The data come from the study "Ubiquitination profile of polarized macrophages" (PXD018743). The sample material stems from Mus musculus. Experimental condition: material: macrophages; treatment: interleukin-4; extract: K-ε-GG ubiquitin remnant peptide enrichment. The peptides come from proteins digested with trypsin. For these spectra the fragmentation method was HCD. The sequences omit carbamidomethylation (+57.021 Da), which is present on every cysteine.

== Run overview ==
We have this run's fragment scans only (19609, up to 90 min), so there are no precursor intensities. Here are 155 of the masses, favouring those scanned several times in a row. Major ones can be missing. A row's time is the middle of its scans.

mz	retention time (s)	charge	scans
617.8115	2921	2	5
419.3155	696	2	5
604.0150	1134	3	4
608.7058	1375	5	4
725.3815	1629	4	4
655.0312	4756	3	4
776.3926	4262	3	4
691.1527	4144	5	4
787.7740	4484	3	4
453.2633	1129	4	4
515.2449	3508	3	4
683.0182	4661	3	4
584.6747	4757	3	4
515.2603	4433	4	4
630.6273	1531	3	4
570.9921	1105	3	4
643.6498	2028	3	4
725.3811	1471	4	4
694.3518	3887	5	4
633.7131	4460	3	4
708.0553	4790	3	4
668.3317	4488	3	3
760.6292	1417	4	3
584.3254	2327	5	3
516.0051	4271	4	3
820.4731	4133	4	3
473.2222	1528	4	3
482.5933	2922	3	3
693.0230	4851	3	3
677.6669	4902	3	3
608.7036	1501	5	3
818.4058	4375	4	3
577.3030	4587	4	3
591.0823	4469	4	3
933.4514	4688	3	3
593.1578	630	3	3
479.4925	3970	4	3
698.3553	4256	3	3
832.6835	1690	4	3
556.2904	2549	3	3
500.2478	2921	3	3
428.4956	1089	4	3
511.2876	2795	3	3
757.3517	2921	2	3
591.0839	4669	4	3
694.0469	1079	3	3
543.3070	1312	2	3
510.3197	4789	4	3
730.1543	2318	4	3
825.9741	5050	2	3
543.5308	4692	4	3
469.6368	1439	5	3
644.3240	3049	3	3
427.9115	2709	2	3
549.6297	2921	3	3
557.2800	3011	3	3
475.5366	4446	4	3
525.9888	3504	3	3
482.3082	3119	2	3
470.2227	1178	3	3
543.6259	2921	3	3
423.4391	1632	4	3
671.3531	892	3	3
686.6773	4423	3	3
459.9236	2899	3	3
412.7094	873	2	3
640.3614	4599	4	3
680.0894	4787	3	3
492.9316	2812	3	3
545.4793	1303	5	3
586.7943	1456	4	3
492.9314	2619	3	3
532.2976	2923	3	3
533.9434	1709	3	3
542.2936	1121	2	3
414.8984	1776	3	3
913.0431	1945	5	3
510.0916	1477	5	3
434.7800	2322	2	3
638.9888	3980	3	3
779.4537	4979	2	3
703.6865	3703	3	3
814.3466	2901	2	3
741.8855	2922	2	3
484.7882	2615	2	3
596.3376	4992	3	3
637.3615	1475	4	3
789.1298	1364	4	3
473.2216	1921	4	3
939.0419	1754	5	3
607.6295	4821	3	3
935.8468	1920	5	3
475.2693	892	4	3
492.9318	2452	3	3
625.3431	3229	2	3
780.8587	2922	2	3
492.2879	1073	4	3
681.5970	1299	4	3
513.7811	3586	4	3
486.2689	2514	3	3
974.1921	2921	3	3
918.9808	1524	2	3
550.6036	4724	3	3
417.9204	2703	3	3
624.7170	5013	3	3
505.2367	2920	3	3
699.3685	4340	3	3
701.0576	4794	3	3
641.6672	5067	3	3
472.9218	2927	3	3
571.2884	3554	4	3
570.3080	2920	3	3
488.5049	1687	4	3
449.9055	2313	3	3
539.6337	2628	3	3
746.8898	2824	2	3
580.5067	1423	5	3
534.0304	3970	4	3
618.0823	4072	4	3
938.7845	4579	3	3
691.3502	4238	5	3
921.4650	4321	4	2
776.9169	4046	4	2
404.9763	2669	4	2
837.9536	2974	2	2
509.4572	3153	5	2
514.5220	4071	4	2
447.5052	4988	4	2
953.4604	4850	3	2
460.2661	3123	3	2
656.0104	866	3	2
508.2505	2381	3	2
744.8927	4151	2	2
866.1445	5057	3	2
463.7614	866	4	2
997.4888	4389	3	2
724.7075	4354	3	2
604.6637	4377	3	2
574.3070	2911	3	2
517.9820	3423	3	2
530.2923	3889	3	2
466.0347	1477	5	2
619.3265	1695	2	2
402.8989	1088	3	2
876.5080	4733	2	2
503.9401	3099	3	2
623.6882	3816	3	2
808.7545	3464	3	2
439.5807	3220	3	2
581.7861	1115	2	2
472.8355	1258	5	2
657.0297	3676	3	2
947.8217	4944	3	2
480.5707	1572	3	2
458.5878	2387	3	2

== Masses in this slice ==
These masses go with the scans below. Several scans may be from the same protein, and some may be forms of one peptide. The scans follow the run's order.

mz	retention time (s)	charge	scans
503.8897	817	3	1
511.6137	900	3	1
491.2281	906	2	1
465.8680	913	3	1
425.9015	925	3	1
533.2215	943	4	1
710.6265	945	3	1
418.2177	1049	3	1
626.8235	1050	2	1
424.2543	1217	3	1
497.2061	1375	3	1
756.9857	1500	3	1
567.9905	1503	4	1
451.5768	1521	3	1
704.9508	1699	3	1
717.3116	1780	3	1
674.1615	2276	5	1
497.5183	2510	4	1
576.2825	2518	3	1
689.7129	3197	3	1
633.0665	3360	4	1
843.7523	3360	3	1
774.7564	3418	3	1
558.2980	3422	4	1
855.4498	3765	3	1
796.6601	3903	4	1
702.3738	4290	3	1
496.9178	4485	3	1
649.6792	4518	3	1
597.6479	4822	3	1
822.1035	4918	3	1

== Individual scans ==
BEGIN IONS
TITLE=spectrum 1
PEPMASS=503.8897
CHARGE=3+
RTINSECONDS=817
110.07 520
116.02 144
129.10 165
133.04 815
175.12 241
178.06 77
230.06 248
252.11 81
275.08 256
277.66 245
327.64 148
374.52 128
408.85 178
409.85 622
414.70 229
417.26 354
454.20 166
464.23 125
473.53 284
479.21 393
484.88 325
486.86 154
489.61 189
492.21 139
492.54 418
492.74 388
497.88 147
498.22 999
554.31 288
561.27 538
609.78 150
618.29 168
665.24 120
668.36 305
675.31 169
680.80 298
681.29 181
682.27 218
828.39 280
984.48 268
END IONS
Proposed peptide: CNNHGVCNHK(+114.04)R, probability 0.99
Source protein: Disintegrin and metalloproteinase domain-containing protein 8 (Adam8, Q05910)
Peak labels: 175.12: y1, 417.26: y2, 554.31: y3, 277.66: y3(2+), 668.36: y4, 828.39: y5, 414.70: y5(2+), 464.23: y6(2+), 984.48: y7, 492.74: y7(2+), 561.27: y8(2+), 374.52: y8(3+), 618.29: y9(2+), 675.31: y10(2+), 275.08: b2, 682.27: b6, 609.78: y9-NH3(2+), 665.24: b6-NH3, 133.04: a1, 497.88: p-H2O(3+), 498.22: p-NH3(3+), 252.11: internal-NH, 110.07: immonium H

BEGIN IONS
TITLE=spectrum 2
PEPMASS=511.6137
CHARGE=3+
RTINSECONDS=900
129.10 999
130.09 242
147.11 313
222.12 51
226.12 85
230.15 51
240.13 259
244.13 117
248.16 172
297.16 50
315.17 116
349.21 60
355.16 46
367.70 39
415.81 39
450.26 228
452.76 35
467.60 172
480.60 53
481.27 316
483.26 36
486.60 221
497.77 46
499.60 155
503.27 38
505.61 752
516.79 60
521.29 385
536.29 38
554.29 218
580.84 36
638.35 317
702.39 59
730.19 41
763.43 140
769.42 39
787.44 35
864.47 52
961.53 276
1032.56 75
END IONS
Proposed peptide: EKDKAPTK(+114.04)ATTTK, probability 0.99
Source protein: DNA (cytosine-5)-methyltransferase 1 (Dnmt1, P13864)
Peak labels: 147.11: y1, 248.16: y2, 349.21: y3, 450.26: y4, 521.29: y5, 763.43: y6, 864.47: y7, 961.53: y8, 481.27: y8(2+), 1032.56: y9, 516.79: y9(2+), 580.84: y10(2+), 638.35: y11(2+), 702.39: y12(2+), 129.10: y1-H2O, 130.09: y1-NH3, 240.13: b2-H2O, 355.16: b3-H2O, 483.26: b4-H2O, 554.29: b5-H2O, 497.77: b8-H2O(2+), 230.15: a2, 505.61: p-H2O(3+), 244.13: internal-KD, 315.17: internal-DKA

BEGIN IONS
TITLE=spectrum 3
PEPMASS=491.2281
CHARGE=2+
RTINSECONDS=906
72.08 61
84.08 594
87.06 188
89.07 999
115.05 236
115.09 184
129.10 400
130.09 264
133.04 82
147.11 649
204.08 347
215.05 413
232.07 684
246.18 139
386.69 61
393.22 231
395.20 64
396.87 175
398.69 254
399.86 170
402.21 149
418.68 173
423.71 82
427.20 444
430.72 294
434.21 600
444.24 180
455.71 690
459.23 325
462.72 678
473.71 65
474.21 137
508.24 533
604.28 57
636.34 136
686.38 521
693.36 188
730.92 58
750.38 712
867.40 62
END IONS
Proposed peptide: ACK(+114.04)DM(+15.99)VK, probability 0.99
Source protein: DNA (cytosine-5)-methyltransferase 1 (Dnmt1, P13864)
Peak labels: 147.11: y1, 246.18: y2, 393.22: y3, 508.24: y4, 750.38: y5, 455.71: y6(2+), 232.07: b2, 474.21: b3, 129.10: y1-H2O, 130.09: y1-NH3, 444.24: y4-CH4SO, 686.38: y5-CH4SO, 423.71: y6-CH4SO(2+), 204.08: a2, 459.23: p-CH4SO(2+), 72.08: immonium V, 84.08: immonium K-NH3, 133.04: immonium C(cam)

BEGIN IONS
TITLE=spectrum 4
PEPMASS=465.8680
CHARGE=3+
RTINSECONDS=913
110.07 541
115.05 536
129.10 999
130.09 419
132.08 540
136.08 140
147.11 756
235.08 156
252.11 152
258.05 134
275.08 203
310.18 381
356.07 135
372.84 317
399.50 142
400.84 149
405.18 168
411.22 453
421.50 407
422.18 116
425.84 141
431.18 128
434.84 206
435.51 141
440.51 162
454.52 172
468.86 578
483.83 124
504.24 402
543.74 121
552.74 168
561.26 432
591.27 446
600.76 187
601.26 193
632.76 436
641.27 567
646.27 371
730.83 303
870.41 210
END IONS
Proposed peptide: NCNHCGK(+114.04)TYK, probability 0.99
Source protein: Zinc finger protein 143 (Znf143, O70230)
Peak labels: 147.11: y1, 310.18: y2, 411.22: y3, 870.41: y6, 504.24: y7(2+), 561.26: y8(2+), 641.27: y9(2+), 275.08: b2, 129.10: y1-H2O, 130.09: y1-NH3, 552.74: y8-NH3(2+), 632.76: y9-NH3(2+), 258.05: b2-NH3, 252.11: internal-NH, 110.07: immonium H, 136.08: immonium Y

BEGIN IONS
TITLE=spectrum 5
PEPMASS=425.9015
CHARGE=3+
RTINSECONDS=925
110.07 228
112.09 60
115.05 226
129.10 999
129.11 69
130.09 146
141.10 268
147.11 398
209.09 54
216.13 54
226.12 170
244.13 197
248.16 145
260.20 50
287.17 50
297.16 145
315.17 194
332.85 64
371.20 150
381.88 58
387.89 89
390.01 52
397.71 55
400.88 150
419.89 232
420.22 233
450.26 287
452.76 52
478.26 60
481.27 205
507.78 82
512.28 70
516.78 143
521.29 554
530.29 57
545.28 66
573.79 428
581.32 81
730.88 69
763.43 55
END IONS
Against scan 2, the neutral mass is about 257.14 Da lighter. Recurring here: that scan's y1, y2, y4, y5, y6, y8(2+) and y9(2+).
Proposed peptide: DKAPTK(+114.04)ATTTK, probability 0.99
Source protein: DNA (cytosine-5)-methyltransferase 1 (Dnmt1, P13864)
Peak labels: 147.11: y1, 248.16: y2, 450.26: y4, 521.29: y5, 763.43: y6, 481.27: y8(2+), 516.78: y9(2+), 244.13: b2, 315.17: b3, 129.10: y1-H2O, 130.09: y1-NH3, 226.12: b2-H2O, 297.16: b3-H2O, 216.13: a2, 287.17: a3, 420.22: p-NH3(3+), 512.28: internal-APTK(+114.04)

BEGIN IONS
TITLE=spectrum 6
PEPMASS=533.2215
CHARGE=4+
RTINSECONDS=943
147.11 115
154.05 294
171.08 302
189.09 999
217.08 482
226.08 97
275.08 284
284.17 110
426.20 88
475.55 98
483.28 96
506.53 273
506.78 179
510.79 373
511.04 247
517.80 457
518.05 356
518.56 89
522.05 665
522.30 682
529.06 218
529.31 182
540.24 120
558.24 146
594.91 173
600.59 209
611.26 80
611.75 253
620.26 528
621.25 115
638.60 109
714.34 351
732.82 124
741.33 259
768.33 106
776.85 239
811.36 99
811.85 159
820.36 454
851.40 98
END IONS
Proposed peptide: SENCSAK(+114.04)CNNHGVCNHK, probability 0.99
Source protein: Disintegrin and metalloproteinase domain-containing protein 8 (Adam8, Q05910)
Peak labels: 147.11: y1, 284.17: y2, 558.24: y4, 714.34: y6, 851.40: y7, 426.20: y7(2+), 540.24: y9(2+), 620.26: y10(2+), 741.33: y11(2+), 776.85: y12(2+), 820.36: y13(2+), 600.59: y14(3+), 638.60: y15(3+), 217.08: b2, 611.75: y10-NH3(2+), 732.82: y11-NH3(2+), 768.33: y12-NH3(2+), 811.36: y13-H2O(2+), 811.85: y13-NH3(2+), 189.09: a2, 275.08: internal-NC

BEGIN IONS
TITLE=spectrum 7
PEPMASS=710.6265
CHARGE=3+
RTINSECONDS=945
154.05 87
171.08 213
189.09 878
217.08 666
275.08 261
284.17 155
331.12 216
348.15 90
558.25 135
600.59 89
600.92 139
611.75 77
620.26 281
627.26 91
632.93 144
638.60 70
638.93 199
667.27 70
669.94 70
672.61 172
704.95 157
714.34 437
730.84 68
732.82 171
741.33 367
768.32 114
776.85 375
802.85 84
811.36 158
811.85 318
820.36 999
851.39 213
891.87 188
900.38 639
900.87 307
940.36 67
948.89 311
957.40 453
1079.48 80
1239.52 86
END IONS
Same neutral mass as scan 6, in a different charge state and at about the same time. The peaks in common include that scan's y6, y7, y10(2+), y11(2+), y12(2+), y13(2+), y14(3+) and y15(3+).
Proposed peptide: SENCSAK(+114.04)CNNHGVCNHK, probability 0.99
Source protein: Disintegrin and metalloproteinase domain-containing protein 8 (Adam8, Q05910)
Peak labels: 284.17: y2, 558.25: y4, 714.34: y6, 851.39: y7, 1079.48: y9, 620.26: y10(2+), 741.33: y11(2+), 776.85: y12(2+), 820.36: y13(2+), 900.38: y14(2+), 600.59: y14(3+), 957.40: y15(2+), 638.60: y15(3+), 217.08: b2, 331.12: b3, 611.75: y10-NH3(2+), 732.82: y11-NH3(2+), 811.36: y13-H2O(2+), 811.85: y13-NH3(2+), 891.87: y14-NH3(2+), 948.89: y15-NH3(2+), 189.09: a2, 704.95: p-NH3(3+), 275.08: internal-NC, 600.92: y14(3+)+i

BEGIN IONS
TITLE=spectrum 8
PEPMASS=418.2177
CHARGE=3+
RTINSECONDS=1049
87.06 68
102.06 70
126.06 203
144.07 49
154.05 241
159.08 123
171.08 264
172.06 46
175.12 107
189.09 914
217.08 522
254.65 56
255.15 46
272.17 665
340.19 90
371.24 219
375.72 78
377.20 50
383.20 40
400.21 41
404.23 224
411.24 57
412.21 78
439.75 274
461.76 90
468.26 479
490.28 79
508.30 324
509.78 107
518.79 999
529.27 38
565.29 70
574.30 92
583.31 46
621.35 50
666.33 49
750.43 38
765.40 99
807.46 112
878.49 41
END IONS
Proposed peptide: SETGAGK(+114.04)HVPR, probability 0.99
Source protein: Tubulin alpha-1A chain (Tuba1a, P68369) (or a close relative)
Peak labels: 175.12: y1, 272.17: y2, 371.24: y3, 508.30: y4, 254.65: y4(2+), 375.72: y5(2+), 807.46: y6, 404.23: y6(2+), 878.49: y7, 439.75: y7(2+), 468.26: y8(2+), 518.79: y9(2+), 583.31: y10(2+), 217.08: b2, 255.15: y2-NH3, 509.78: y9-H2O(2+), 574.30: y10-H2O(2+), 189.09: a2, 412.21: p-H2O(3+), 159.08: internal-TG, 102.06: immonium E

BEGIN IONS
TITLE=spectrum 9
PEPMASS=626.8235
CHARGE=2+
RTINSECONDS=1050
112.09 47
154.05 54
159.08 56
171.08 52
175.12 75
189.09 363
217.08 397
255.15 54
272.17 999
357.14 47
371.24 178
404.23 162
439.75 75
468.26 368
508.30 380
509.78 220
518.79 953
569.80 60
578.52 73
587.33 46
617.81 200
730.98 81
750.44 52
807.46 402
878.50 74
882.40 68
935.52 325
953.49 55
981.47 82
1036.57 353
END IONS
Same neutral mass as scan 8, at another charge and at about the same time. Recurring here: that scan's y3, y4, y6, y6(2+), y7, y7(2+), y8(2+) and y9(2+).
Proposed peptide: SETGAGK(+114.04)HVPR, probability 0.99
Source protein: Tubulin alpha-1A chain (Tuba1a, P68369) (or a close relative)
Peak labels: 175.12: y1, 272.17: y2, 371.24: y3, 508.30: y4, 750.44: y5, 807.46: y6, 404.23: y6(2+), 878.50: y7, 439.75: y7(2+), 935.52: y8, 468.26: y8(2+), 1036.57: y9, 518.79: y9(2+), 217.08: b2, 882.40: b8, 981.47: b9, 255.15: y2-NH3, 509.78: y9-H2O(2+), 357.14: b4-H2O, 189.09: a2, 617.81: p-H2O(2+), 159.08: internal-TG, 112.09: immonium R-NH3

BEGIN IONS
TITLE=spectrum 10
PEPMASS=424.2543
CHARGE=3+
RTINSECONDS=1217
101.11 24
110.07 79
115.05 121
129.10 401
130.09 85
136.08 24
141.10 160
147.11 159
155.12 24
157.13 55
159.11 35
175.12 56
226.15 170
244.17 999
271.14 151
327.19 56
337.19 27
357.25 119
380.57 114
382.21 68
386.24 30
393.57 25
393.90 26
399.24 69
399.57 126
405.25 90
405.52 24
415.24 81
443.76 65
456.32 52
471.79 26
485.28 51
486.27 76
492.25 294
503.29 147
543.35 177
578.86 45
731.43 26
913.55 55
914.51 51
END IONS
Proposed peptide: KAAQSK(+114.04)SVIPK, probability 0.99
Source protein: DNA (cytosine-5)-methyltransferase 1 (Dnmt1, P13864)
Peak labels: 147.11: y1, 244.17: y2, 357.25: y3, 456.32: y4, 543.35: y5, 399.24: b4, 486.27: b5, 914.51: b8, 129.10: y1-H2O, 130.09: y1-NH3, 226.15: y2-H2O, 382.21: b4-NH3, 101.11: a1, 271.14: internal-AAQ

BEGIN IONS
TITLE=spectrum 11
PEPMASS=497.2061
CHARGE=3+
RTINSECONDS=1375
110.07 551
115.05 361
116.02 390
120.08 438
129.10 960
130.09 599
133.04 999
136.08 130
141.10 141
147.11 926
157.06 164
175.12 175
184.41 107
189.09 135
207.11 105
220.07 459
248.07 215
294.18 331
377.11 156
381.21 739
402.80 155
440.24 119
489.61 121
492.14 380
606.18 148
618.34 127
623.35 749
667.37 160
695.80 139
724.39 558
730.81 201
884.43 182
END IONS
Proposed peptide: CSEDNCTK(+114.04)SFK, probability 0.99
Source protein: Zinc finger protein 143 (Znf143, O70230)
Peak labels: 147.11: y1, 294.18: y2, 381.21: y3, 623.35: y4, 724.39: y5, 884.43: y6, 248.07: b2, 377.11: b3, 492.14: b4, 606.18: b5, 129.10: y1-H2O, 130.09: y1-NH3, 133.04: a1, 220.07: a2, 120.08: immonium F

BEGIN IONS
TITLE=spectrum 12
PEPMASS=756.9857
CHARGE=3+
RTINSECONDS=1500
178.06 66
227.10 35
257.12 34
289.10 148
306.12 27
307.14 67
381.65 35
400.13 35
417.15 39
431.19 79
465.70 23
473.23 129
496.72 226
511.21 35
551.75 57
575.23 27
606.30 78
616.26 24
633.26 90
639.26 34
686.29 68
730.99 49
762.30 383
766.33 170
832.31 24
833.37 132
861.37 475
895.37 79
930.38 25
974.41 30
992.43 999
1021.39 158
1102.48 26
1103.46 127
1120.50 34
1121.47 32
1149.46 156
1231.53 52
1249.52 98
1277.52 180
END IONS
Proposed peptide: RCGVCEVCQQPECGK(+114.04)CK, probability 0.99
Source protein: DNA (cytosine-5)-methyltransferase 1 (Dnmt1, P13864)
Peak labels: 307.14: y2, 606.30: y4, 766.33: y5, 895.37: y6, 992.43: y7, 496.72: y7(2+), 473.23: b4, 633.26: b5, 762.30: b6, 381.65: b6(2+), 861.37: b7, 431.19: b7(2+), 1021.39: b8, 511.21: b8(2+), 1149.46: b9, 575.23: b9(2+), 1277.52: b10, 639.26: b10(2+), 974.41: y7-H2O, 1102.48: y8-H2O, 1103.46: y8-NH3, 551.75: y8-H2O(2+), 1231.53: y9-NH3, 616.26: y9-NH3(2+), 833.37: a7, 1249.52: a10, 227.10: internal-PE, 257.12: internal-QQ, 289.10: internal-CQ, 417.15: internal-CQQ, 686.29: internal-PECGK(+114.04)

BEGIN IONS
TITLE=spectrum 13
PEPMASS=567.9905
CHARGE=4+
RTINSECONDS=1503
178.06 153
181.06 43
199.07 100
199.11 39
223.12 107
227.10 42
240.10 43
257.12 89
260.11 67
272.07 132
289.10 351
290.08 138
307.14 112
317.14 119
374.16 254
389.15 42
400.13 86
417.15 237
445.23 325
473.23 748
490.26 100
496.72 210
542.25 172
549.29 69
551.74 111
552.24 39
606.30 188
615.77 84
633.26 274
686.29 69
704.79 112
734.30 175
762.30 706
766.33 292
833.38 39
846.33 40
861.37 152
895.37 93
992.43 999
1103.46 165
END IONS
The same neutral mass as scan 12, in a different charge state and at about the same time. Shared peaks include that scan's b6, b7, y2, y4, y5, y6, y7 and y7(2+).
Proposed peptide: RCGVCEVCQQPECGK(+114.04)CK, probability 0.99
Source protein: DNA (cytosine-5)-methyltransferase 1 (Dnmt1, P13864)
Peak labels: 307.14: y2, 549.29: y3, 606.30: y4, 766.33: y5, 895.37: y6, 992.43: y7, 496.72: y7(2+), 704.79: y10(2+), 317.14: b2, 374.16: b3, 473.23: b4, 633.26: b5, 762.30: b6, 861.37: b7, 1103.46: y8-NH3, 551.74: y8-H2O(2+), 552.24: y8-NH3(2+), 615.77: y9-H2O(2+), 445.23: a4, 833.38: a7, 199.11: internal-PE-CO, 227.10: internal-PE, 257.12: internal-QQ, 260.11: internal-VC, 272.07: internal-CE-H2O, 289.10: internal-CQ, 290.08: internal-CE, 417.15: internal-CQQ, 686.29: internal-PECGK(+114.04), 846.33: internal-PECGK(+114.04)C

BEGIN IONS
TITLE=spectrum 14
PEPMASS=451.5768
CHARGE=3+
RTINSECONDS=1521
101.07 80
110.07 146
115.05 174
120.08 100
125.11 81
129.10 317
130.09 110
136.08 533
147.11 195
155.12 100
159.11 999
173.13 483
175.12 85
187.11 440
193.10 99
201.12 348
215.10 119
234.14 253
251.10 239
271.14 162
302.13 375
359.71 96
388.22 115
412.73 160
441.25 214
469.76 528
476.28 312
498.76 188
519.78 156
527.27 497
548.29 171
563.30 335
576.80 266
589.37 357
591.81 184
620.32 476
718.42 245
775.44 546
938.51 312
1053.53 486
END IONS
Proposed peptide: LSVDYGK(+114.04)K(+114.04)SK, probability 0.55; something else, probability 0.45
Source protein: Tubulin alpha-1A chain (Tuba1a, P68369) (or a close relative), if the peptide is right
Peak labels: 147.11: y1, 234.14: y2, 476.28: y3, 718.42: y4, 359.71: y4(2+), 775.44: y5, 388.22: y5(2+), 938.51: y6, 469.76: y6(2+), 1053.53: y7, 527.27: y7(2+), 576.80: y8(2+), 620.32: y9(2+), 201.12: b2, 129.10: y1-H2O, 130.09: y1-NH3, 173.13: a2, 159.11: internal-SV-CO, 187.11: internal-SV, 215.10: internal-VD, 302.13: internal-SVD, 136.08: immonium Y

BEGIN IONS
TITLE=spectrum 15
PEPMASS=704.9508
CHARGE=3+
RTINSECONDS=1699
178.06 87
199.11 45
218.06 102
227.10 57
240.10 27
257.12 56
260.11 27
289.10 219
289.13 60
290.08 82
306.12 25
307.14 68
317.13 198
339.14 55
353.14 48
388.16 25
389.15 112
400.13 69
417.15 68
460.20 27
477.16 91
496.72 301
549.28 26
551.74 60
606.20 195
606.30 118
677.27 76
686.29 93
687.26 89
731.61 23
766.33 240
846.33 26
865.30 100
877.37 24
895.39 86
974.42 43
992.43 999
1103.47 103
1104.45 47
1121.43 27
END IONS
Compared with scan 13, this peptide measures about 156.10 Da lighter. Recurring here: that scan's y2, y3, y4, y5, y7 and y7(2+). Shifted by that mass: scan 13's b3 to 218.06 (b2 here), b4 to 317.13 (b3 here), b5 to 477.16 (b4 here), b6 to 606.20 (b5 here).
Proposed peptide: CGVCEVCQQPECGK(+114.04)CK, probability 0.99
Source protein: DNA (cytosine-5)-methyltransferase 1 (Dnmt1, P13864)
Peak labels: 307.14: y2, 549.28: y3, 606.30: y4, 766.33: y5, 992.43: y7, 496.72: y7(2+), 218.06: b2, 317.13: b3, 477.16: b4, 606.20: b5, 865.30: b7, 1121.43: b9, 877.37: y6-H2O, 974.42: y7-H2O, 1103.47: y8-NH3, 551.74: y8-H2O(2+), 687.26: b6-H2O, 289.13: a3, 199.11: internal-PE-CO, 227.10: internal-PE, 257.12: internal-QQ, 260.11: internal-VC, 289.10: internal-CQ, 389.15: internal-VCE, 417.15: internal-CQQ, 460.20: internal-CGK(+114.04), 686.29: internal-PECGK(+114.04), 846.33: internal-PECGK(+114.04)C

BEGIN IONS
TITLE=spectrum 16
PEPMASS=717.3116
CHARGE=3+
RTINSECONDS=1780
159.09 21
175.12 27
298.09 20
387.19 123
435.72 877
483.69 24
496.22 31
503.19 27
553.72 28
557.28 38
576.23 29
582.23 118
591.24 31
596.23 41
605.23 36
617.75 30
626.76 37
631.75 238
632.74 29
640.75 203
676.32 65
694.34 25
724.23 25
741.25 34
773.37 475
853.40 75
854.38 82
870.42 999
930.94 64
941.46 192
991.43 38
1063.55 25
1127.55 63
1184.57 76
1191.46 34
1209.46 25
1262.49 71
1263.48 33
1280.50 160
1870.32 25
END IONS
Proposed peptide: ECHCHK(+114.04)GWAPPNCVQR, probability 0.99
Source protein: Disintegrin and metalloproteinase domain-containing protein 8 (Adam8, Q05910)
Peak labels: 175.12: y1, 676.32: y5, 773.37: y6, 387.19: y6(2+), 870.42: y7, 435.72: y7(2+), 941.46: y8, 1127.55: y9, 1184.57: y10, 930.94: y14(2+), 724.23: b5, 483.69: b6(2+), 1209.46: b8, 605.23: b8(2+), 1280.50: b9, 640.75: b9(2+), 853.40: y7-NH3, 503.19: b7-H2O(2+), 1191.46: b8-H2O, 596.23: b8-H2O(2+), 1262.49: b9-H2O, 1263.48: b9-NH3, 631.75: b9-H2O(2+), 298.09: internal-CH, 557.28: internal-K(+114.04)GWA, 159.09: immonium W

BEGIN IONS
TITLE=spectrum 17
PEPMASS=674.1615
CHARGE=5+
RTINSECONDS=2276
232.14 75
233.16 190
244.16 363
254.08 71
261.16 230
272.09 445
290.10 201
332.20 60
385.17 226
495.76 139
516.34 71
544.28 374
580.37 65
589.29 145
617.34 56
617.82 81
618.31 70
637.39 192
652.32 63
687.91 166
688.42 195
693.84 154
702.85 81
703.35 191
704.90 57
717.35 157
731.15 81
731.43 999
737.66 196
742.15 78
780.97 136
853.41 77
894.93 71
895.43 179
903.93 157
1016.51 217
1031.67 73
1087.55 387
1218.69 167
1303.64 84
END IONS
Proposed peptide: DSSLPAK(+114.04)NRPPDPSETVSTNQPPRPIVKPK, probability 0.90
Source protein: Disintegrin and metalloproteinase domain-containing protein 8 (Adam8, Q05910)
Peak labels: 244.16: y2, 1031.67: y9, 516.34: y9(2+), 580.37: y10(2+), 637.39: y11(2+), 687.91: y12(2+), 731.43: y13(2+), 780.97: y14(2+), 290.10: b3, 853.41: b15(2+), 903.93: b16(2+), 272.09: b3-H2O, 385.17: b4-H2O, 894.93: b16-H2O(2+), 688.42: y12(2+)+i

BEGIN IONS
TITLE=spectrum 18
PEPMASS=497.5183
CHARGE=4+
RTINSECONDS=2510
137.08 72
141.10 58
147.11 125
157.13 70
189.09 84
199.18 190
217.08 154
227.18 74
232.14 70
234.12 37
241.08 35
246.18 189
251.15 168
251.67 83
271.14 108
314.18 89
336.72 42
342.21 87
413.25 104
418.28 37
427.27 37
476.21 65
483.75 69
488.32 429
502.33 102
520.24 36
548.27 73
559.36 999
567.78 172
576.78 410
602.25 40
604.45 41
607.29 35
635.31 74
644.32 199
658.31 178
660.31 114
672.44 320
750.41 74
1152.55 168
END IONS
Proposed peptide: LHKEELSEEGYLAK(+114.04)VK, probability 0.99
Source protein: DNA (cytosine-5)-methyltransferase 1 (Dnmt1, P13864)
Peak labels: 147.11: y1, 246.18: y2, 488.32: y3, 559.36: y4, 672.44: y5, 336.72: y5(2+), 251.15: b2, 750.41: b6, 483.75: b8(2+), 548.27: b9(2+), 1152.55: b10, 576.78: b10(2+), 658.31: b11(2+), 567.78: b10-H2O(2+), 189.09: internal-SE-CO, 217.08: internal-SE, 314.18: internal-AK(+114.04), 342.21: internal-K(+114.04)V, 413.25: internal-AK(+114.04)V, 427.27: internal-LAK(+114.04)

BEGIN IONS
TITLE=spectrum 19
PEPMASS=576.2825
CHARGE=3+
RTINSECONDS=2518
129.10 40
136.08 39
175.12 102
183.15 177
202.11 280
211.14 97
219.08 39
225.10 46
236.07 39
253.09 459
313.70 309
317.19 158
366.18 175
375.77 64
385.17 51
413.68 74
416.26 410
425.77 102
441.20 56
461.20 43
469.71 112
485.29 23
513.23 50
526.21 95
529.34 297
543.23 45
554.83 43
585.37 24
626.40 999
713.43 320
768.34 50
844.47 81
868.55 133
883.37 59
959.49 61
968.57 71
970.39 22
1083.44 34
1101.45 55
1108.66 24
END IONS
Proposed peptide: DHICK(+114.04)DMSPLVAAR, probability 0.99
Source protein: DNA (cytosine-5)-methyltransferase 1 (Dnmt1, P13864)
Peak labels: 175.12: y1, 317.19: y3, 416.26: y4, 529.34: y5, 626.40: y6, 313.70: y6(2+), 713.43: y7, 844.47: y8, 959.49: y9, 253.09: b2, 366.18: b3, 526.21: b4, 768.34: b5, 883.37: b6, 1101.45: b8, 1083.44: b8-H2O, 225.10: a2, 183.15: internal-PL-CO, 211.14: internal-PL, 219.08: internal-MS

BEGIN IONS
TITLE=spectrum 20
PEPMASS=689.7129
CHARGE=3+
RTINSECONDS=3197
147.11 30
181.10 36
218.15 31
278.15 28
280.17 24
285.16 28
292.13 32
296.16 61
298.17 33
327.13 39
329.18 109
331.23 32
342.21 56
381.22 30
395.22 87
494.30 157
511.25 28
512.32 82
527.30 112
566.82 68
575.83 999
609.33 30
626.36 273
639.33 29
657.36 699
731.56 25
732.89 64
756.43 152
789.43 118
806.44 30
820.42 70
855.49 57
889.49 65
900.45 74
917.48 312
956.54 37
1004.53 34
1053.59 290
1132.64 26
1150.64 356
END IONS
Proposed peptide: K(+114.04)VGINYQPPTVVPGGDLAK, probability 0.99
Source protein: Tubulin alpha-1A chain (Tuba1a, P68369) (or a close relative)
Peak labels: 147.11: y1, 218.15: y2, 331.23: y3, 657.36: y7, 329.18: y7(2+), 756.43: y8, 855.49: y9, 956.54: y10, 1053.59: y11, 527.30: y11(2+), 1150.64: y12, 575.83: y12(2+), 342.21: b2, 512.32: b4, 626.36: b5, 789.43: b6, 917.48: b7, 1132.64: y12-H2O, 566.82: y12-H2O(2+), 609.33: b5-NH3, 900.45: b7-NH3, 889.49: a7, 278.15: internal-PPT-H2O, 280.17: internal-PTV-H2O, 285.16: internal-GIN, 292.13: internal-YQ, 296.16: internal-PPT, 298.17: internal-PTV, 327.13: internal-PGGD, 494.30: internal-PPTVV, 511.25: internal-PGGDLA

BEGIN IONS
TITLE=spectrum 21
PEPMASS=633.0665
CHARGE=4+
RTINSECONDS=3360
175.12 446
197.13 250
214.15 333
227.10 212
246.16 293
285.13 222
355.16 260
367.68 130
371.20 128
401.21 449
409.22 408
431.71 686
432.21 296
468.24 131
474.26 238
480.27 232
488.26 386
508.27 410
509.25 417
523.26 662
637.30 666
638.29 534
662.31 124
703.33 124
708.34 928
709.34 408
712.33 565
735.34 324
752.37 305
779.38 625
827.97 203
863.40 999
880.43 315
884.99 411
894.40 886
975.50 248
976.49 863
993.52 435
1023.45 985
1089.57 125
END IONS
Proposed peptide: QLFHPEQLITGK(+114.04)EDAANNYAR, probability 0.99
Source protein: Tubulin alpha-1A chain (Tuba1a, P68369) (or a close relative)
Peak labels: 175.12: y1, 246.16: y2, 409.22: y3, 523.26: y4, 637.30: y5, 708.34: y6, 779.38: y7, 894.40: y8, 1023.45: y9, 712.33: y12(2+), 752.37: b6, 880.43: b7, 993.52: b8, 703.33: y12-H2O(2+), 371.20: b3-H2O, 508.27: b4-H2O, 509.25: b4-NH3, 735.34: b6-NH3, 367.68: b6-H2O(2+), 863.40: b7-NH3, 431.71: b7-H2O(2+), 432.21: b7-NH3(2+), 975.50: b8-H2O, 976.49: b8-NH3, 488.26: b8-H2O(2+), 1089.57: b9-NH3, 214.15: a2, 227.10: internal-PE, 285.13: internal-FH, 355.16: internal-PEQ, 401.21: internal-TGK(+114.04), 468.24: internal-PEQL

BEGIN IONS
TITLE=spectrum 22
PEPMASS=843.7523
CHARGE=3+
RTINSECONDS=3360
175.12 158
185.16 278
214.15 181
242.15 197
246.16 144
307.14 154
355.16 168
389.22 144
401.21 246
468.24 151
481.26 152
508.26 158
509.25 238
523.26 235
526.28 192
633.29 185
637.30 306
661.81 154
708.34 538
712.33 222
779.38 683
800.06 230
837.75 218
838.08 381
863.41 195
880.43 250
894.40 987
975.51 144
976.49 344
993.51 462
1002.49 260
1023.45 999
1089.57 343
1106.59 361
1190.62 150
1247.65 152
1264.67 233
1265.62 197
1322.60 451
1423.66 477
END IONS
The same neutral mass as scan 21, in a different charge state and at about the same time. Shared peaks include scan 21's y2, y4, y5, y6, y7, y8, y9 and y12(2+).
Proposed peptide: QLFHPEQLITGK(+114.04)EDAANNYAR, probability 0.99
Source protein: Tubulin alpha-1A chain (Tuba1a, P68369) (or a close relative)
Peak labels: 175.12: y1, 246.16: y2, 523.26: y4, 637.30: y5, 708.34: y6, 779.38: y7, 894.40: y8, 1023.45: y9, 633.29: y10(2+), 1322.60: y11, 661.81: y11(2+), 1423.66: y12, 712.33: y12(2+), 1002.49: y17(2+), 242.15: b2, 389.22: b3, 526.28: b4, 880.43: b7, 993.51: b8, 1106.59: b9, 1264.67: b11, 508.26: b4-H2O, 509.25: b4-NH3, 863.41: b7-NH3, 975.51: b8-H2O, 976.49: b8-NH3, 1089.57: b9-NH3, 1190.62: b10-NH3, 214.15: a2, 837.75: p-H2O(3+), 838.08: p-NH3(3+), 355.16: internal-PEQ, 401.21: internal-TGK(+114.04), 468.24: internal-PEQL

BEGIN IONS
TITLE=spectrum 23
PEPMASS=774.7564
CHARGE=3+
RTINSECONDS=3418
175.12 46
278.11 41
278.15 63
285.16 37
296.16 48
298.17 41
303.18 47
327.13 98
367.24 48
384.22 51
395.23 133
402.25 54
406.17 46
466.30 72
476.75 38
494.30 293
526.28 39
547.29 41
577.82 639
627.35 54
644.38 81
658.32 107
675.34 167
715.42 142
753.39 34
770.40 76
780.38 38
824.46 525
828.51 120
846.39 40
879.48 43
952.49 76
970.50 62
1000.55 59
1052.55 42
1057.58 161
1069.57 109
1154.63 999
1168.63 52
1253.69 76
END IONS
Proposed peptide: VGINYQPPTVVPGGDLAK(+114.04)VQR, probability 0.99
Source protein: Tubulin alpha-1A chain (Tuba1a, P68369) (or a close relative)
Peak labels: 175.12: y1, 303.18: y2, 402.25: y3, 644.38: y4, 715.42: y5, 828.51: y6, 1000.55: y8, 1057.58: y9, 1154.63: y10, 577.82: y10(2+), 1253.69: y11, 627.35: y11(2+), 824.46: y15(2+), 384.22: b4, 547.29: b5, 675.34: b6, 970.50: b9, 1069.57: b10, 1168.63: b11, 879.48: y16-H2O(2+), 658.32: b6-NH3, 952.49: b9-H2O, 1052.55: b10-NH3, 278.11: internal-NY, 278.15: internal-PPT-H2O, 285.16: internal-GIN, 296.16: internal-PPT, 298.17: internal-PTV, 327.13: internal-PGGD, 395.23: internal-PPTV, 406.17: internal-NYQ, 494.30: internal-PPTVV

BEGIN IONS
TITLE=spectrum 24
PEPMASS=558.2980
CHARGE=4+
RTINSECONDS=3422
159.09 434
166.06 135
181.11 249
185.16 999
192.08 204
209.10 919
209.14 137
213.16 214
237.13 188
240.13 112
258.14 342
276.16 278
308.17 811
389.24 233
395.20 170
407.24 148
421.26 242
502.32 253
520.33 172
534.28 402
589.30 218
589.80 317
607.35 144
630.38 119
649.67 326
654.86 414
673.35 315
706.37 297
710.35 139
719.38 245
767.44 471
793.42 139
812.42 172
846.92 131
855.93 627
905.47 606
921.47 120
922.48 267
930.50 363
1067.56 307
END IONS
Proposed peptide: LVAHVSWELQHYHQLLEK, probability 0.99
Source protein: Methionine--tRNA ligase, cytoplasmic (Mars1, Q68FL6)
Peak labels: 276.16: y2, 389.24: y3, 502.32: y4, 630.38: y5, 767.44: y6, 930.50: y7, 1067.56: y8, 534.28: y8(2+), 654.86: y10(2+), 719.38: y11(2+), 812.42: y12(2+), 855.93: y13(2+), 905.47: y14(2+), 649.67: y15(3+), 673.35: y16(3+), 706.37: y17(3+), 213.16: b2, 421.26: b4, 520.33: b5, 607.35: b6, 922.48: b8, 258.14: y2-H2O, 589.30: y9-H2O(2+), 589.80: y9-NH3(2+), 846.92: y13-H2O(2+), 185.16: a2, 181.11: internal-AH-CO, 209.10: internal-AH, 209.14: internal-HV-CO, 237.13: internal-HV, 308.17: internal-VAH, 395.20: internal-AHVS, 407.24: internal-VAHV, 159.09: immonium W

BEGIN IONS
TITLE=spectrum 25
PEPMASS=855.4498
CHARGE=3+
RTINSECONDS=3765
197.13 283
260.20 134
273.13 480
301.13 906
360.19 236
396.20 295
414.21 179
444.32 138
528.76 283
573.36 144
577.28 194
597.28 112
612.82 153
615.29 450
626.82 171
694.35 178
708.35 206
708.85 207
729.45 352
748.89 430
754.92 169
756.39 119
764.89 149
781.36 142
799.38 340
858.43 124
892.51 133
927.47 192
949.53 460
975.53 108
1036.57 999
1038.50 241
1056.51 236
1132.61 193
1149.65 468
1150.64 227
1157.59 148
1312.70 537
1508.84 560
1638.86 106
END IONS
Proposed peptide: HYISNPSKEPVYLSGYGVELAIK, probability 0.99
Source protein: UDP-glucose:glycoprotein glucosyltransferase 1 (Uggt1, Q6P5E4)
Peak labels: 260.20: y2, 444.32: y4, 573.36: y5, 729.45: y7, 892.51: y8, 949.53: y9, 1036.57: y10, 1149.65: y11, 1312.70: y12, 1508.84: y14, 754.92: y14(2+), 975.53: y18(2+), 1132.61: y21(2+), 301.13: b2, 414.21: b3, 615.29: b5, 799.38: b7, 927.47: b8, 1056.51: b9, 528.76: b9(2+), 577.28: b10(2+), 626.82: b11(2+), 708.35: b12(2+), 764.89: b13(2+), 396.20: b3-H2O, 597.28: b5-H2O, 781.36: b7-H2O, 1038.50: b9-H2O, 756.39: b13-NH3(2+), 273.13: a2, 197.13: internal-PV, 360.19: internal-PVY, 708.85: b12(2+)+i

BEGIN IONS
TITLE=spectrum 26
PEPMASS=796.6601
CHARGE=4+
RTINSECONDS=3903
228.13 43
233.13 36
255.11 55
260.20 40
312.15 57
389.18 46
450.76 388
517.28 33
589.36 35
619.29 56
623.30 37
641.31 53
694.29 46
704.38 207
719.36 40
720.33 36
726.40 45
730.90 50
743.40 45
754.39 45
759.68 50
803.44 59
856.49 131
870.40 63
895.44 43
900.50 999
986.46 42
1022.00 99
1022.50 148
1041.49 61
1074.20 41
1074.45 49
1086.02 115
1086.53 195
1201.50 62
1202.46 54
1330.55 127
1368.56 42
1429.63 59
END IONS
Proposed peptide: LNSK(+114.04)SVILEGDQEHSYGAQIPVDLSELK, probability 0.90
Source protein: DNA polymerase alpha subunit B (Pola2, P33611)
Peak labels: 260.20: y2, 589.36: y5, 704.38: y6, 803.44: y7, 900.50: y8, 450.76: y8(2+), 228.13: b2, 743.40: b6, 856.49: b7, 986.46: b17(2+), 1022.00: b18(2+), 1086.02: b19(2+), 312.15: internal-PVD, 641.31: internal-PVDLSE, 1022.50: b18(2+)+i

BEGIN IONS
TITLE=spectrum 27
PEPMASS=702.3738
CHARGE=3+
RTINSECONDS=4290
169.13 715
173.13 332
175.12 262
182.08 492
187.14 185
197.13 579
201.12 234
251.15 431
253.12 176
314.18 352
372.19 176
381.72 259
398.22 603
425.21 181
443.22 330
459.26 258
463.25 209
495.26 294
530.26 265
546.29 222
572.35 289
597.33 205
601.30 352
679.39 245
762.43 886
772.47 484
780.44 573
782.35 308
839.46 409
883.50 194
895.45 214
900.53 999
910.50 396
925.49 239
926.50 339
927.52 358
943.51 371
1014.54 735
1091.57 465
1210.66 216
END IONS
Proposed peptide: IHFPLATYAPVISAEK(+114.04)AY, probability 0.99
Source protein: Tubulin alpha-1A chain (Tuba1a, P68369) (or a close relative)
Peak labels: 182.08: y1, 253.12: y2, 495.26: y3, 895.45: y7, 1091.57: y9, 546.29: y9(2+), 251.15: b2, 398.22: b3, 679.39: b6, 780.44: b7, 943.51: b8, 1014.54: b9, 1210.66: b11, 762.43: b7-H2O, 381.72: b7-H2O(2+), 925.49: b8-H2O, 463.25: b8-H2O(2+), 169.13: internal-PV-CO, 173.13: internal-IS-CO, 197.13: internal-PV, 201.12: internal-IS, 314.18: internal-K(+114.04)A, 372.19: internal-EK(+114.04), 425.21: internal-AEK(+114.04)-H2O, 443.22: internal-AEK(+114.04), 530.26: internal-SAEK(+114.04), 597.33: internal-PVISAE

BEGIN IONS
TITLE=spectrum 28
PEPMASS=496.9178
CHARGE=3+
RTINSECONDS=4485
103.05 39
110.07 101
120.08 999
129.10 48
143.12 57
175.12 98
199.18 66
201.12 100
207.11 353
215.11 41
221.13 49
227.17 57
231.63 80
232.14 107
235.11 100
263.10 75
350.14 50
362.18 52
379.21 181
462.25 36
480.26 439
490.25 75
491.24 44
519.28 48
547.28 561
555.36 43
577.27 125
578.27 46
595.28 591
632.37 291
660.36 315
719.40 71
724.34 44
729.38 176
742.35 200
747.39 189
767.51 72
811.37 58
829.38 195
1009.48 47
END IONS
Proposed peptide: RWFGISFDTFGR, probability 0.99
Source protein: Methionine--tRNA ligase, cytoplasmic (Mars1, Q68FL6)
Peak labels: 175.12: y1, 232.14: y2, 379.21: y3, 480.26: y4, 595.28: y5, 742.35: y6, 829.38: y7, 490.25: b3, 547.28: b4, 660.36: b5, 747.39: b6, 1009.48: b8, 215.11: y2-NH3, 362.18: y3-NH3, 577.27: y5-H2O, 724.34: y6-H2O, 811.37: y7-H2O, 729.38: b6-H2O, 519.28: a4, 632.37: a5, 719.40: a6, 491.24: p-NH3(3+), 201.12: internal-IS, 207.11: internal-SF-CO, 235.11: internal-SF, 263.10: internal-FD, 350.14: internal-SFD, 120.08: immonium F

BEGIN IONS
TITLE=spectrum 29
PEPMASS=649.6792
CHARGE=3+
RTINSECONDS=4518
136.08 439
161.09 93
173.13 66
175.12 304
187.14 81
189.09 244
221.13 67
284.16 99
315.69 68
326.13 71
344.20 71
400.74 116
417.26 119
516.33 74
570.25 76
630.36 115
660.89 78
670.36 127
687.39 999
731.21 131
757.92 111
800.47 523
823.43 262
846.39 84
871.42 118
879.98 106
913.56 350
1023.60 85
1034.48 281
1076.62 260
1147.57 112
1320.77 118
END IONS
Proposed peptide: STLMGHMLYLLGNVNKR, probability 0.99
Source protein: HBS1-like protein (Hbs1l, Q69ZS7)
Peak labels: 175.12: y1, 417.26: y3, 516.33: y4, 630.36: y5, 315.69: y5(2+), 687.39: y6, 344.20: y6(2+), 800.47: y7, 400.74: y7(2+), 913.56: y8, 1076.62: y9, 757.92: y13(2+), 823.43: y14(2+), 879.98: y15(2+), 189.09: b2, 871.42: b8, 1034.48: b9, 1147.57: b10, 670.36: y6-NH3, 284.16: b3-H2O, 161.09: a2, 326.13: internal-MGH, 136.08: immonium Y

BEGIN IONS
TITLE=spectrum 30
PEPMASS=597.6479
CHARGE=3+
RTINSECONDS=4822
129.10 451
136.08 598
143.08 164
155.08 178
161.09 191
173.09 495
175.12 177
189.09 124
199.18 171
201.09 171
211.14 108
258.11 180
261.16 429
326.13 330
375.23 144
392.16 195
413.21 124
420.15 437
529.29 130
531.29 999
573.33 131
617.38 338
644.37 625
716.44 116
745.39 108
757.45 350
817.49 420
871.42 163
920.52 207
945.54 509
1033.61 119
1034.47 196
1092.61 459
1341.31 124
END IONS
Relative to scan 29, this peptide measures about 156.09 Da lighter. Recurring here: that scan's b2, b8 and b9. Shifted by that mass: that scan's y3 to 261.16 (y2 here), y6 to 531.29 (y5 here), y7 to 644.37 (y6 here), y8 to 757.45 (y7 here), y9 to 920.52 (y8 here).
Proposed peptide: STLMGHMLYLLGNVNK, probability 0.99
Source protein: HBS1-like protein (Hbs1l, Q69ZS7)
Peak labels: 261.16: y2, 531.29: y5, 644.37: y6, 757.45: y7, 920.52: y8, 1033.61: y9, 745.39: y13(2+), 189.09: b2, 871.42: b8, 1034.47: b9, 129.10: y1-H2O, 161.09: a2, 326.13: internal-MGH, 136.08: immonium Y

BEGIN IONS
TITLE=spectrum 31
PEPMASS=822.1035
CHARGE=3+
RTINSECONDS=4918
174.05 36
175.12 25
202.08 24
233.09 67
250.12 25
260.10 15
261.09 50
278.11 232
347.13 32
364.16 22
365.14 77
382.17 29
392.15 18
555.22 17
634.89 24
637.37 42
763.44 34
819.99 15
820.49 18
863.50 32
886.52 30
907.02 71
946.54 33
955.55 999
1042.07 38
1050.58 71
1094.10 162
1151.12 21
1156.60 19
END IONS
Proposed peptide: YNSW(+3.99)PSSLQELLRPTFPGVIR, probability 0.90
Source protein: UDP-glucose:glycoprotein glucosyltransferase 1 (Uggt1, Q6P5E4)
Peak labels: 175.12: y1, 886.52: y8, 634.89: y11(2+), 763.44: y13(2+), 819.99: y14(2+), 863.50: y15(2+), 907.02: y16(2+), 955.55: y17(2+), 1050.58: y18(2+), 1094.10: y19(2+), 1151.12: y20(2+), 278.11: b2, 365.14: b3, 555.22: b4, 946.54: y17-H2O(2+), 1042.07: y18-NH3(2+), 260.10: b2-H2O, 261.09: b2-NH3, 347.13: b3-H2O, 250.12: a2, 202.08: internal-NS, 392.15: internal-NSW(+3.99), 820.49: y14(2+)+i

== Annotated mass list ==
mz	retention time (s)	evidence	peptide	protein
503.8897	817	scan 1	CNNHGVCNHK(+114.04)R	Adam8
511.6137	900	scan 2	EKDKAPTK(+114.04)ATTTK	Dnmt1
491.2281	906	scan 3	ACK(+114.04)DM(+15.99)VK	Dnmt1
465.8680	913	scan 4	NCNHCGK(+114.04)TYK	Znf143
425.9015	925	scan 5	DKAPTK(+114.04)ATTTK	Dnmt1
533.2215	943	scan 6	SENCSAK(+114.04)CNNHGVCNHK	Adam8
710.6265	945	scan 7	SENCSAK(+114.04)CNNHGVCNHK	Adam8
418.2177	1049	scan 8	SETGAGK(+114.04)HVPR	Tuba1a (or a close relative)
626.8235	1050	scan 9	SETGAGK(+114.04)HVPR	Tuba1a (or a close relative)
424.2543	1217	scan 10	KAAQSK(+114.04)SVIPK	Dnmt1
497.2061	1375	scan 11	CSEDNCTK(+114.04)SFK	Znf143
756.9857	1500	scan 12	RCGVCEVCQQPECGK(+114.04)CK	Dnmt1
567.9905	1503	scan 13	RCGVCEVCQQPECGK(+114.04)CK	Dnmt1
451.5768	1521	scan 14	LSVDYGK(+114.04)K(+114.04)SK (uncertain)	Tuba1a (or a close relative), if the peptide is right
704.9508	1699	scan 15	CGVCEVCQQPECGK(+114.04)CK	Dnmt1
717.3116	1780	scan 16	ECHCHK(+114.04)GWAPPNCVQR	Adam8
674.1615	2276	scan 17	DSSLPAK(+114.04)NRPPDPSETVSTNQPPRPIVKPK	Adam8
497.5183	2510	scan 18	LHKEELSEEGYLAK(+114.04)VK	Dnmt1
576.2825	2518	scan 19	DHICK(+114.04)DMSPLVAAR	Dnmt1
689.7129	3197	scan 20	K(+114.04)VGINYQPPTVVPGGDLAK	Tuba1a (or a close relative)
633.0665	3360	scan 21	QLFHPEQLITGK(+114.04)EDAANNYAR	Tuba1a (or a close relative)
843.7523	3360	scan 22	QLFHPEQLITGK(+114.04)EDAANNYAR	Tuba1a (or a close relative)
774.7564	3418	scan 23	VGINYQPPTVVPGGDLAK(+114.04)VQR	Tuba1a (or a close relative)
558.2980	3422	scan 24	LVAHVSWELQHYHQLLEK	Mars1
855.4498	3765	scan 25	HYISNPSKEPVYLSGYGVELAIK	Uggt1
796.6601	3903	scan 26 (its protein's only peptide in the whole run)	LNSK(+114.04)SVILEGDQEHSYGAQIPVDLSELK	Pola2 (rests on one peptide)
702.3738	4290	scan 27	IHFPLATYAPVISAEK(+114.04)AY	Tuba1a (or a close relative)
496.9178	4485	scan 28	RWFGISFDTFGR	Mars1
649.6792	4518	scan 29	STLMGHMLYLLGNVNKR	Hbs1l
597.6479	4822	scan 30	STLMGHMLYLLGNVNK	Hbs1l
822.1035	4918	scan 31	YNSW(+3.99)PSSLQELLRPTFPGVIR	Uggt1

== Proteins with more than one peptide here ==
- Scans 1, 6, 7, 16 and 17: 4 peptides of Disintegrin and metalloproteinase domain-containing protein 8 (Adam8, Q05910). These scans cover residues 612-645 and 712-741 of its 826 residues.
- Scans 2, 3, 5, 10, 12, 13, 15, 18 and 19: 8 peptides of DNA (cytosine-5)-methyltransferase 1 (Dnmt1, P13864). These scans cover residues 68-83, 343-353, 613-625, 655-678 and 1414-1427 of its 1620 residues.
- Scans 4 and 11: 2 peptides of Zinc finger protein 143 (Znf143, O70230). These scans cover residues 299-309 and 418-427 of its 638 residues.
- Scans 8, 9, 20, 21, 22, 23 and 27: 5 peptides of Tubulin alpha-1A chain (Tuba1a, P68369). These scans cover residues 54-64, 85-105, 265-282 and 352-373 of its 451 residues. Each could also come from a close relative. Scan 14 may belong here too.
- Scans 24 and 28: 2 peptides of Methionine--tRNA ligase, cytoplasmic (Mars1, Q68FL6). These scans cover residues 347-358 and 683-700 of its 902 residues.
- Scans 25 and 31: 2 peptides of UDP-glucose:glycoprotein glucosyltransferase 1 (Uggt1, Q6P5E4). These scans cover residues 229-251 and 470-490 of its 1551 residues.
- Scans 29 and 30: 2 peptides of HBS1-like protein (Hbs1l, Q69ZS7). These scans cover residues 272-288 of its 682 residues.